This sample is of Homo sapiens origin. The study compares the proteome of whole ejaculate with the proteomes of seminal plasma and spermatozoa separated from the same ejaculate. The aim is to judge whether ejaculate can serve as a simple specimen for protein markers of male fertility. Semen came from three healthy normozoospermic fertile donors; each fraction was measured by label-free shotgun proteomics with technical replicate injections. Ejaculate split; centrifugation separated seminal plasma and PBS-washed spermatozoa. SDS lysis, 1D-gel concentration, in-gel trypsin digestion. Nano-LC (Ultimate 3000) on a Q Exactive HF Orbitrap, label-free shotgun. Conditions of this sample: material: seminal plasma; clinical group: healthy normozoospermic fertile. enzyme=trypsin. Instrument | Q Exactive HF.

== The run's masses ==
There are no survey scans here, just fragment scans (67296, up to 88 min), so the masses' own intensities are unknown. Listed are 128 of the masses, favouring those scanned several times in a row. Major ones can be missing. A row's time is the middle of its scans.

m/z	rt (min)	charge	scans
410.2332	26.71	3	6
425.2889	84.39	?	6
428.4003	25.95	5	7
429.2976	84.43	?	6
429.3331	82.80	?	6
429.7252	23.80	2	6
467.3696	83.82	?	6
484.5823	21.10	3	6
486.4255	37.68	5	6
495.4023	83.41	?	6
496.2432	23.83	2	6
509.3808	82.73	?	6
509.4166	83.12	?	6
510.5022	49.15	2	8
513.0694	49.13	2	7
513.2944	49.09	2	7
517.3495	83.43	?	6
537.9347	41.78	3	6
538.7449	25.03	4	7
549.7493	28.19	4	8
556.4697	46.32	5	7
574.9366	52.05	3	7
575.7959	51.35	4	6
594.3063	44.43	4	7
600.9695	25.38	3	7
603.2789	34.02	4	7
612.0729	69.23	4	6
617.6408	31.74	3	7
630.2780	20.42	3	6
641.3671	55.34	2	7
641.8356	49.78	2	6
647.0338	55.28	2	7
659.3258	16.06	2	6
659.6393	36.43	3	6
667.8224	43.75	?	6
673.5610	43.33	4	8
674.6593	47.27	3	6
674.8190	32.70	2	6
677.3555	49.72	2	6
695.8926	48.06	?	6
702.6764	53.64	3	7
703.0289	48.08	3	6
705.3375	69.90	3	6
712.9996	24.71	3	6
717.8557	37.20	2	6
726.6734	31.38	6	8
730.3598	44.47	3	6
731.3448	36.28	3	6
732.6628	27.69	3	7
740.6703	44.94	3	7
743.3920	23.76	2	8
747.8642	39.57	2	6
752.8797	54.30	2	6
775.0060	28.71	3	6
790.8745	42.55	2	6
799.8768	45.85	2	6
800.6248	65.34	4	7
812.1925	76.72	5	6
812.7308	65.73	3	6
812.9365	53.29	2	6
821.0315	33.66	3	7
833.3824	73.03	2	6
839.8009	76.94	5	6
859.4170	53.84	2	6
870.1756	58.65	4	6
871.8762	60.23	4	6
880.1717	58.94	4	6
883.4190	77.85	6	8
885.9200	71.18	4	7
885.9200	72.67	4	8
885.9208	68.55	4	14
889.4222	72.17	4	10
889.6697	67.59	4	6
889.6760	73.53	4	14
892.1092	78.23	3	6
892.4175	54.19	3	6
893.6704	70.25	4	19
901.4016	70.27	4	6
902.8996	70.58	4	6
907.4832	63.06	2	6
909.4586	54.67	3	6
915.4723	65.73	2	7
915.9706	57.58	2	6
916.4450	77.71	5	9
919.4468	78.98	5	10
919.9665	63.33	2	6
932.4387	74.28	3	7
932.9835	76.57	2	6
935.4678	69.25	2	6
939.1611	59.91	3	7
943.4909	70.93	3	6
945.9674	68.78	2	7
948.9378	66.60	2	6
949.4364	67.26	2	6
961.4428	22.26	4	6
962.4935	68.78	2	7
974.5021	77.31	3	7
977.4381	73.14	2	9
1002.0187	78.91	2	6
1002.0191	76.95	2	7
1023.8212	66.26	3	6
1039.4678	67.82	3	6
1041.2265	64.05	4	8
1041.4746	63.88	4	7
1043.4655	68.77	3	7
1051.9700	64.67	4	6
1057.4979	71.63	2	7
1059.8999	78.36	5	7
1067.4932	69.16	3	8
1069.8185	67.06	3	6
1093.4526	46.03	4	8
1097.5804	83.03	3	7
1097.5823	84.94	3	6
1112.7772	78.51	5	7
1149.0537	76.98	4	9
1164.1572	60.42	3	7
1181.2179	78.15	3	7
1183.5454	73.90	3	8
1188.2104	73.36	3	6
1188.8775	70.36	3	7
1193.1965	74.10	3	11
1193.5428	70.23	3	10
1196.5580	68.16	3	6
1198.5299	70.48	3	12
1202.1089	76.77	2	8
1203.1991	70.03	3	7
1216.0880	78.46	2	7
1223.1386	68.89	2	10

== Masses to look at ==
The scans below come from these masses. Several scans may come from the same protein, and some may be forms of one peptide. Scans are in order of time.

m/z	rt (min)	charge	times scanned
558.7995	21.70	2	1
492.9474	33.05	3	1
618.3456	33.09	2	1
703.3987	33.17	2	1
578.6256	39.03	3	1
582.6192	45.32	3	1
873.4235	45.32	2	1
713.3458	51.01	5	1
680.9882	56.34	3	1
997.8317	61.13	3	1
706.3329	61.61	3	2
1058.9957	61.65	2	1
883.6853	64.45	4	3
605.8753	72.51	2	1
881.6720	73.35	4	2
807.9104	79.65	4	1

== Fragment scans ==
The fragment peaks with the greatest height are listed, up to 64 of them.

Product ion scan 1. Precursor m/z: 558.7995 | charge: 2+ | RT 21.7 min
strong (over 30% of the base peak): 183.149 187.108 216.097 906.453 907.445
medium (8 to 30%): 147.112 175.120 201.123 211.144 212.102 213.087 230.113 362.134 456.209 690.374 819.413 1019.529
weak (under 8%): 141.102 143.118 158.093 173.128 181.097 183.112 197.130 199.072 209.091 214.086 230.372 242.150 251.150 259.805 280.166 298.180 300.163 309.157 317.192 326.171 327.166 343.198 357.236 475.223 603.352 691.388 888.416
Candidates: {"PISESLESVR": "99%"}
Protein: Sperm acrosome membrane-associated protein 1 (SPACA1, Q9HBV2)
Peak identities:
175.120,y1
603.352,y5
690.374,y6
819.413,y7
906.453,y8
1019.529,y9
211.144,b2
298.180,b3
158.093,y1-NH3
280.166,b3-H2O
183.149,a2
173.128,int(IS-CO)
183.112,int(IS-H2O)
187.108,int(SV)
201.123,int(IS)

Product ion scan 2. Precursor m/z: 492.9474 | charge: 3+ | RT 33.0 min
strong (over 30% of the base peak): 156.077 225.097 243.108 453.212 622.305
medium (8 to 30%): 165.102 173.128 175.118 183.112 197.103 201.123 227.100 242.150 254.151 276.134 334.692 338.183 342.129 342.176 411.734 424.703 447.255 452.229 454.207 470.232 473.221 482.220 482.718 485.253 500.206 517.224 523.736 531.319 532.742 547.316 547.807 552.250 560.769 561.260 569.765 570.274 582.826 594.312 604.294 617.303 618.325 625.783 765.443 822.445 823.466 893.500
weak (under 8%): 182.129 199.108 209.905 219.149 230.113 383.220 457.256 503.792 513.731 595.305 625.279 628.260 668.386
Candidates: {"AGLAASLAGPHSIVGR": "99%"}
Protein: Extracellular superoxide dismutase [Cu-Zn] (SOD3, P08294)
Peak identities:
175.118,y1
531.319,y5
668.386,y6
334.692,y6(2+)
765.443,y7
383.220,y7(2+)
822.445,y8
411.734,y8(2+)
893.500,y9
447.255,y9(2+)
503.792,y10(2+)
547.316,y11(2+)
582.826,y12(2+)
242.150,b3

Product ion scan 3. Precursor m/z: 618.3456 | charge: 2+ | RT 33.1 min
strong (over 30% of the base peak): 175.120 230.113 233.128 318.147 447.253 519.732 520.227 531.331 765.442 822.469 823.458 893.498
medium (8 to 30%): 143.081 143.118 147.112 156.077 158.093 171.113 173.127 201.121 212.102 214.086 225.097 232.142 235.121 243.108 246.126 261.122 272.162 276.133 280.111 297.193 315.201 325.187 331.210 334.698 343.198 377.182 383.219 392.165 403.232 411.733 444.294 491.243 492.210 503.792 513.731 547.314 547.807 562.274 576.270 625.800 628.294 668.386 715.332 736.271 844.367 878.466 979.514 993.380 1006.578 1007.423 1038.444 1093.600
Compared with scan 2, the neutral mass is about 241.14 Da lighter. Recurring here: that scan's y6(2+), y7, y7(2+), y8(2+), y9, y9(2+), y10(2+) and y11(2+).
Candidates: {"AASLAGPHSIVGR": "99%"}
Protein: Extracellular superoxide dismutase [Cu-Zn] (SOD3, P08294)
Peak identities:
175.120,y1
232.142,y2
331.210,y3
444.294,y4
531.331,y5
668.386,y6
334.698,y6(2+)
765.442,y7
383.219,y7(2+)
822.469,y8
411.733,y8(2+)
893.498,y9
447.253,y9(2+)
1006.578,y10
503.792,y10(2+)
1093.600,y11
547.314,y11(2+)
143.081,b2
230.113,b3
343.198,b4
158.093,y1-NH3
212.102,b3-H2O
325.187,b4-H2O
225.097,int(HS)
235.121,int(PH)
272.162,int(ASL)

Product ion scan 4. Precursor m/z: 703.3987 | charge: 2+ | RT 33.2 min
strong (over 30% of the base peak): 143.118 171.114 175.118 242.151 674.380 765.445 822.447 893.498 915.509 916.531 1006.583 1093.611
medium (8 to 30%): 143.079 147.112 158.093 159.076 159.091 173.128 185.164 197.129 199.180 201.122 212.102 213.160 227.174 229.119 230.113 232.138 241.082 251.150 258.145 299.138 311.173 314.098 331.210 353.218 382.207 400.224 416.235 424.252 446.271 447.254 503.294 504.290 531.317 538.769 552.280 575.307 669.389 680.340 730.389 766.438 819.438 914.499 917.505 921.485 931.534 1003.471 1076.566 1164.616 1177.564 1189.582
Compared with scan 2, this peptide measures about 71.04 Da lighter. The peaks in common include that scan's y1, y5, y7, y8, y9 and y9(2+). Shifted by that mass: scan 2's b3 to 171.114 (b2 here).
Candidates: {"GLAASLAGPHSIVGR": "99%"}
Protein: Extracellular superoxide dismutase [Cu-Zn] (SOD3, P08294)
Peak identities:
175.118,y1
232.138,y2
331.210,y3
531.317,y5
765.445,y7
822.447,y8
893.498,y9
447.254,y9(2+)
1006.583,y10
1093.611,y11
171.114,b2
242.151,b3
400.224,b5
158.093,y1-NH3
1076.566,y11-NH3
382.207,b5-H2O
143.118,a2
159.076,int(AS)
173.128,int(SL-CO)
185.164,int(IV-CO)
201.122,int(SL)
212.102,int(AAS-H2O)
213.160,int(IV)
230.113,int(AAS)

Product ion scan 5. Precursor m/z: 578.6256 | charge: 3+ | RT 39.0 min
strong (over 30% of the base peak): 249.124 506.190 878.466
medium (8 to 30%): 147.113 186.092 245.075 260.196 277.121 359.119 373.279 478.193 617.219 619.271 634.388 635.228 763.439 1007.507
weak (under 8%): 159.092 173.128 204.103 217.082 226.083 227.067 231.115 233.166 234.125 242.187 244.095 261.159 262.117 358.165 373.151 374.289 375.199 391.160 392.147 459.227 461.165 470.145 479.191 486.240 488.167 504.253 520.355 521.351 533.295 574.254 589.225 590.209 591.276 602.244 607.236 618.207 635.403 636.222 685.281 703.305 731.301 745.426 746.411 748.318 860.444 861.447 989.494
Candidates: {"EEVVTVETWQEGSLK": "90%"}
Protein: Glutathione S-transferase P (GSTP1, P09211)
Peak identities:
147.113,y1
260.196,y2
533.295,y5
358.165,b3
242.187,y2-H2O
159.092,Imm-W
Likely interfering peptide: FEDENFILK, 2+, precursor 577.79. Ions: b2 277.121, y3 373.279, b3 392.147, y5 634.388, b5 635.228, y6 763.439, y7 878.466, y8 1007.507

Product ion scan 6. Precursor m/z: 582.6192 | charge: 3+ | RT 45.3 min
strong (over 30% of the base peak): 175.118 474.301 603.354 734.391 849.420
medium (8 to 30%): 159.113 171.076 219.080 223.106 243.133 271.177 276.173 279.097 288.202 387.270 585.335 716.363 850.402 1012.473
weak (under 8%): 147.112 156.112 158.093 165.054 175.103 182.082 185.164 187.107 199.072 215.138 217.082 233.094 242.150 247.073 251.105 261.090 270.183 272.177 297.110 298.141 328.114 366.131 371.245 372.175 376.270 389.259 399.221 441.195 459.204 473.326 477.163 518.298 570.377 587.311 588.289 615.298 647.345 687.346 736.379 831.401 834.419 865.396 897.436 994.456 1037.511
Candidates: {"FKLEESYDMESVLR": "99%"}
Protein: Serpin B6 (SERPINB6, P35237)
Peak identities:
175.118,y1
288.202,y2
387.270,y3
474.301,y4
603.354,y5
734.391,y6
849.420,y7
276.173,b2
389.259,b3
518.298,b4
647.345,b5
897.436,b7
1012.473,b8
158.093,y1-NH3
271.177,y2-NH3
585.335,y5-H2O
831.401,y7-H2O
371.245,b3-H2O
716.363,b6-H2O
994.456,b8-H2O
159.113,int(SV-CO)
187.107,int(SV)
199.072,int(ES-H2O)
217.082,int(ES)
233.094,int(SY-H2O)
251.105,int(SY)
261.090,int(ME)
366.131,int(SYD)

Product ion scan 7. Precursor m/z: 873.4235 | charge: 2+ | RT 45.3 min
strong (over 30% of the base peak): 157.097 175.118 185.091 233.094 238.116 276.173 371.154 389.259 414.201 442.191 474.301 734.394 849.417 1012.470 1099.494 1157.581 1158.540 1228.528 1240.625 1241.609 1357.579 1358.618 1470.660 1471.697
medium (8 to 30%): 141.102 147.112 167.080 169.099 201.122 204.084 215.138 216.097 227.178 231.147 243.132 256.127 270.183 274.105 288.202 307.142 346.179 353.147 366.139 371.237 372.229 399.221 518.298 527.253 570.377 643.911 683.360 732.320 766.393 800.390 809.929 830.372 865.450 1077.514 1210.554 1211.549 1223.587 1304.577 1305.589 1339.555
Same neutral mass as scan 6, at another charge and at about the same time. The peaks in common include scan 6's b3, b4, b8, y1, y2, y4, y6 and y7.
Candidates: {"FKLEESYDMESVLR": "99%"}
Protein: Serpin B6 (SERPINB6, P35237)
Peak identities:
175.118,y1
288.202,y2
474.301,y4
734.394,y6
849.417,y7
1099.494,y9
1228.528,y10
1357.579,y11
1470.660,y12
276.173,b2
389.259,b3
518.298,b4
1012.470,b8
1210.554,y10-H2O
1211.549,y10-NH3
371.237,b3-H2O
372.229,b3-NH3
215.138,int(LE-CO)
243.132,int(LE)

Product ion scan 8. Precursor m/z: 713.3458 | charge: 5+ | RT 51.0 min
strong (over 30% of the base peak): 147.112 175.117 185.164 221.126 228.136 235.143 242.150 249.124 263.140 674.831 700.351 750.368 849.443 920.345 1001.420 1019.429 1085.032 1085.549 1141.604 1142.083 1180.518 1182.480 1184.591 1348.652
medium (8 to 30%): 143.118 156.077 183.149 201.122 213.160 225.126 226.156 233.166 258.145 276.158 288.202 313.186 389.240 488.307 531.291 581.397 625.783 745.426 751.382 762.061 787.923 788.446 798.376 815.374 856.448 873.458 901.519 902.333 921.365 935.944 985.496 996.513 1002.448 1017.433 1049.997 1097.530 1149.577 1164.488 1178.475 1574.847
Candidates: {"VYDLHGSC[Carbamidomethyl]SYVLAQVC[Carbamidomethyl]HPKPGDEDFSIVLEK": "90%"}
Protein: IgGFc-binding protein (FCGBP, Q9Y6R7)
Peak identities:
147.112,y1
276.158,y2
389.240,y3
488.307,y4
1348.652,y12
674.831,y12(2+)
935.944,y16(2+)
985.496,y17(2+)
1085.032,y19(2+)
263.140,b2
1019.429,b9
1182.480,b10
258.145,y2-H2O
1001.420,b9-H2O
1164.488,b10-H2O
235.143,a2
313.186,int(LAQ)

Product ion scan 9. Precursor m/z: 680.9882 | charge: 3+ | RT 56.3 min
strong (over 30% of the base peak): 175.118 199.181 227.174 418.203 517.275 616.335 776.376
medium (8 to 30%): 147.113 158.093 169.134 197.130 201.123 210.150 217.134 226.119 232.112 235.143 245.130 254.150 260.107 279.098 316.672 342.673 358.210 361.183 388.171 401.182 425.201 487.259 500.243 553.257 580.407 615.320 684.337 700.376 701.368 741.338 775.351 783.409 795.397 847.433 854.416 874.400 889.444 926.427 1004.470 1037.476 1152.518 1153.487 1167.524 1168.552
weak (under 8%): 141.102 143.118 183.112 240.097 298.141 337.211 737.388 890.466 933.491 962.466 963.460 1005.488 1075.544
Candidates: {"PFLEQC[Carbamidomethyl]VYDLC[Carbamidomethyl]VVGGER": "99%"}
Protein: IgGFc-binding protein (FCGBP, Q9Y6R7)
Peak identities:
175.118,y1
361.183,y3
418.203,y4
517.275,y5
616.335,y6
776.376,y7
889.444,y8
1004.470,y9
1167.524,y10
245.130,b2
358.210,b3
487.259,b4
615.320,b5
775.351,b6
874.400,b7
1037.476,b8
1152.518,b9
158.093,y1-NH3
401.182,y4-NH3
500.243,y5-NH3
963.460,y16-H2O(2+)
217.134,a2
232.112,int(C[Carbamidomethyl]V-CO)
260.107,int(C[Carbamidomethyl]V)
279.098,int(YD)

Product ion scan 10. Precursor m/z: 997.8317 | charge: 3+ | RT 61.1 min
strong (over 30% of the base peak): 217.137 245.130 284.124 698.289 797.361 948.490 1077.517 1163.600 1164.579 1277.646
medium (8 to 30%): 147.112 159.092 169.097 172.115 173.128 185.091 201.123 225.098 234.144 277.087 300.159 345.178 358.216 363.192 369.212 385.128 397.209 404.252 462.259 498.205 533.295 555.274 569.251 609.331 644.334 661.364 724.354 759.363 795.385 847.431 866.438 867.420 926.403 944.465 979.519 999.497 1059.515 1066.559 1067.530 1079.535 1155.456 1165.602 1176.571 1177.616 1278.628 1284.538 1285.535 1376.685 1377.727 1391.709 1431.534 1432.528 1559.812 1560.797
Candidates: {"MLLADQGQSWKEEVVTVETWQEGSLK": "99%"}
Protein: Glutathione S-transferase P (GSTP1, P09211)
Peak identities:
147.112,y1
404.252,y4
533.295,y5
661.364,y6
847.431,y7
948.490,y8
1077.517,y9
1176.571,y10
1277.646,y11
1376.685,y12
867.420,y15(2+)
245.130,b2
358.216,b3
944.465,b9
644.334,y6-NH3
1059.515,y9-H2O
217.137,a2
159.092,Imm-W
Likely interfering peptide: SHC[Carbamidomethyl]IAEVENDEM[Oxidation]PADLPSLAADFVESK, 3+, precursor 997.45. Ions: b2 225.098, y2 234.144, b3 385.128, y4 462.259, b5 569.251, b6 698.289, y6 724.354, y7 795.385, b7 797.361, b8 926.403, y11 1163.600, y13 1391.709

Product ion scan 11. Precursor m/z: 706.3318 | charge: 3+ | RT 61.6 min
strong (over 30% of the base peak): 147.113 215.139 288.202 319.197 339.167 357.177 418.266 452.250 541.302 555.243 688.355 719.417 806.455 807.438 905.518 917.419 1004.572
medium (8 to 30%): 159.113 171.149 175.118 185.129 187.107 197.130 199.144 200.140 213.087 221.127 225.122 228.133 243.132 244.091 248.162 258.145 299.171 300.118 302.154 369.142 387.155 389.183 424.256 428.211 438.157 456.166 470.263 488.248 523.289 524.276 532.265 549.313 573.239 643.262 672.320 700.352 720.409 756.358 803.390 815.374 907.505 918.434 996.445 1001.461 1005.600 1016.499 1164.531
Candidates: {"DQQEAALVDMVNDGVEDLR": "99%"}
Protein: Glutathione S-transferase P (GSTP1, P09211)
Peak identities:
175.118,y1
288.202,y2
532.265,y4
688.355,y6
803.390,y7
917.419,y8
1016.499,y9
1001.461,y18(2+)
244.091,b2
643.262,b6
756.358,b7
672.320,y12-H2O(2+)
Likely interfering peptide: EINLAPDSSSVVVSGLMVATK, 3+, precursor 706.38. Ions: y1 147.113, b2 243.132, y3 319.197, b3 357.177, y4 418.266, y10 1004.572

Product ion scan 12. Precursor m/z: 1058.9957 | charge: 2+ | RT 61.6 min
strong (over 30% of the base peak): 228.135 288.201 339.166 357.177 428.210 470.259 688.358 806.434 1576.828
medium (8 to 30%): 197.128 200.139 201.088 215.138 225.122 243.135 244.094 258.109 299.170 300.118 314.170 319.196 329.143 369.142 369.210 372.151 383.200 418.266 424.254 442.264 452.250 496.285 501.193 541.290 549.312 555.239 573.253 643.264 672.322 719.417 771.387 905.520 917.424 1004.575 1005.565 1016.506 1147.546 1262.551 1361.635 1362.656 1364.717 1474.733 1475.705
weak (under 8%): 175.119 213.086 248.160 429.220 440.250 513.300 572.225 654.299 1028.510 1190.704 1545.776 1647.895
The same neutral mass as scan 11, in a different charge state and at about the same time. Shared peaks include scan 11's b2, b6, y1, y2, y6, y8 and y9.
Candidates: {"DQQEAALVDMVNDGVEDLR": "99%"}
Protein: Glutathione S-transferase P (GSTP1, P09211)
Peak identities:
175.119,y1
288.201,y2
688.358,y6
917.424,y8
1016.506,y9
1147.546,y10
1262.551,y11
1361.635,y12
1474.733,y13
1545.776,y14
244.094,b2
372.151,b3
501.193,b4
572.225,b5
643.264,b6
672.322,y12-H2O(2+)
329.143,int(QEA)
Likely interfering peptide: EINLAPDSSSVVVSGLMVATK, 2+, precursor 1059.06. Ions: b2 243.135, y2 248.160, y3 319.196, b3 357.177, y4 418.266, b4 470.259, y10 1004.575, y16 1576.828

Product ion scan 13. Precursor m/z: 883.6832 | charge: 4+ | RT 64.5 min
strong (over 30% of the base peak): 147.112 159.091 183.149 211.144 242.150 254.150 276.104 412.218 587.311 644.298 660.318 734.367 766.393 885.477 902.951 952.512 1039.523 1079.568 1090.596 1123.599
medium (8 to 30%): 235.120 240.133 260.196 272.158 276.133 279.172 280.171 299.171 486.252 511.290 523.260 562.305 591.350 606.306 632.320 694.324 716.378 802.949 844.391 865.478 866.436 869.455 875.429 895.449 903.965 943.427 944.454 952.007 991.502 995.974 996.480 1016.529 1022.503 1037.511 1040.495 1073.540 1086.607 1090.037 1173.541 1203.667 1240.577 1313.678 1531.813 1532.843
Candidates: none found

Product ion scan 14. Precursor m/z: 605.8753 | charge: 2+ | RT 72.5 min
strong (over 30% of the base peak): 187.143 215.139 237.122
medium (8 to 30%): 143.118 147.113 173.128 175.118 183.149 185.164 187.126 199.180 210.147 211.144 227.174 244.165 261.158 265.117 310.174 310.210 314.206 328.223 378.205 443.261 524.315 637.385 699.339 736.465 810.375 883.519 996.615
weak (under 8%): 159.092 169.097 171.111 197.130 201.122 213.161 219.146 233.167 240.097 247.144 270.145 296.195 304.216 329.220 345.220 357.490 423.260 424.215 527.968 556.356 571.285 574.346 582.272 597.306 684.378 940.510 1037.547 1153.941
Candidates: {"TLLFVITLYK": "99%"}
Protein: Transmembrane and coiled-coil domain-containing protein 2 (TMCO2, Q7Z6W1)
Peak identities:
147.113,y1
310.174,y2
423.260,y3
524.315,y4
637.385,y5
736.465,y6
883.519,y7
996.615,y8
215.139,b2
328.223,b3
197.130,b2-H2O
310.210,b3-H2O
556.356,b5-H2O
187.143,a2
185.164,int(VI-CO)
199.180,int(LL-CO)
213.161,int(VI)
227.174,int(LL)
233.167,int(LF-CO)
247.144,int(FV)
261.158,int(LF)
296.195,int(VIT-H2O)
314.206,int(VIT)
378.205,int(TLY)

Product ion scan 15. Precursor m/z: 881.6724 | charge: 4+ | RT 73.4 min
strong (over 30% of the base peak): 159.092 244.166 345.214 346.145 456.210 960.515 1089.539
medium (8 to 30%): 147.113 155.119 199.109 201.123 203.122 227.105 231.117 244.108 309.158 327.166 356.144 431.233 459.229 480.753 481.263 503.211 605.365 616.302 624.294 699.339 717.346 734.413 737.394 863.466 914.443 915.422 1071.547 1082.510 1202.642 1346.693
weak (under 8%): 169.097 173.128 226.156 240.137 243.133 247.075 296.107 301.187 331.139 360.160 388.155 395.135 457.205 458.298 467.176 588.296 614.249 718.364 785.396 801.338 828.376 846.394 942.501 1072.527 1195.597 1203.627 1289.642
Candidates: no confident match
Part of the spectrum fits: VMDLPTQEPALGTTC[Carbamidomethyl]YASGWGSIEPEEFLTPK, 4+, precursor 881.92. Ions: y1 147.113, b2 231.117, y2 244.166, y3 345.214, b3 346.145, y4 458.298, b4 459.229, y5 605.365, y6 734.413, b11 1195.597, y12 1346.693

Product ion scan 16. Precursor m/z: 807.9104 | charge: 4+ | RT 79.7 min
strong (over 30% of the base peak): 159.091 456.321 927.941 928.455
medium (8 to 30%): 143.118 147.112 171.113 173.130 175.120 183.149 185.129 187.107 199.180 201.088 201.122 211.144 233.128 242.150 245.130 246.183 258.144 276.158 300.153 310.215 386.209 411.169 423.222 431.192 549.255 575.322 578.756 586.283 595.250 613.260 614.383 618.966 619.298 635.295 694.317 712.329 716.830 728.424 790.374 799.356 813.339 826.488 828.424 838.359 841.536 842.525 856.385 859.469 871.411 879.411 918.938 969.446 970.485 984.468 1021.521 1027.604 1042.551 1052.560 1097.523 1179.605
Candidates: {"FPAPVHIC[Carbamidomethyl]VSWESSSGIAEFWINGTPLVK": "90%"}
Protein: Serum amyloid P-component (APCS, P02743)
Peak identities:
147.112,y1
246.183,y2
456.321,y4
614.383,y6
728.424,y7
1027.604,y9
245.130,b2
1021.521,b9
871.411,b16(2+)
927.941,b17(2+)
790.374,b14-H2O(2+)
918.938,b17-H2O(2+)
242.150,int(GIA)
258.144,int(SGI)
310.215,int(PLV)
159.091,Imm-W

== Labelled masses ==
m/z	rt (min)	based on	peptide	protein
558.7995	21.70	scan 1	PISESLESVR	SPACA1
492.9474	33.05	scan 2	AGLAASLAGPHSIVGR	SOD3
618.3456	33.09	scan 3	AASLAGPHSIVGR	SOD3
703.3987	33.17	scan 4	GLAASLAGPHSIVGR	SOD3
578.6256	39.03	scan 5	EEVVTVETWQEGSLK	GSTP1
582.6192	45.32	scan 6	FKLEESYDMESVLR	SERPINB6
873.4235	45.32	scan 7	FKLEESYDMESVLR	SERPINB6
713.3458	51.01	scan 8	VYDLHGSC[Carbamidomethyl]SYVLAQVC[Carbamidomethyl]HPKPGDEDFSIVLEK	FCGBP
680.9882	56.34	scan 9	PFLEQC[Carbamidomethyl]VYDLC[Carbamidomethyl]VVGGER	FCGBP
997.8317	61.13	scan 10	MLLADQGQSWKEEVVTVETWQEGSLK	GSTP1
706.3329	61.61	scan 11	DQQEAALVDMVNDGVEDLR	GSTP1
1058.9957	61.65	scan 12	DQQEAALVDMVNDGVEDLR	GSTP1
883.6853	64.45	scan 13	unknown	-
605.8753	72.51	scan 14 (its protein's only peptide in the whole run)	TLLFVITLYK	TMCO2 (rests on one peptide)
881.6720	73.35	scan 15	unknown	-
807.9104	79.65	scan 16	FPAPVHIC[Carbamidomethyl]VSWESSSGIAEFWINGTPLVK	APCS

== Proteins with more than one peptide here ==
- Scans 2, 3 and 4: 3 peptides of Extracellular superoxide dismutase [Cu-Zn] (SOD3, P08294). These scans cover residues 161-176 of its 240 residues.
- Scans 5, 10, 11 and 12: 3 peptides of Glutathione S-transferase P (GSTP1, P09211). These scans cover residues 20-45 and 83-101 of its 210 residues.
- Scans 8 and 9: 2 peptides of IgGFc-binding protein (FCGBP, Q9Y6R7). These scans cover residues 695-711 and 4871-4901 of its 5405 residues.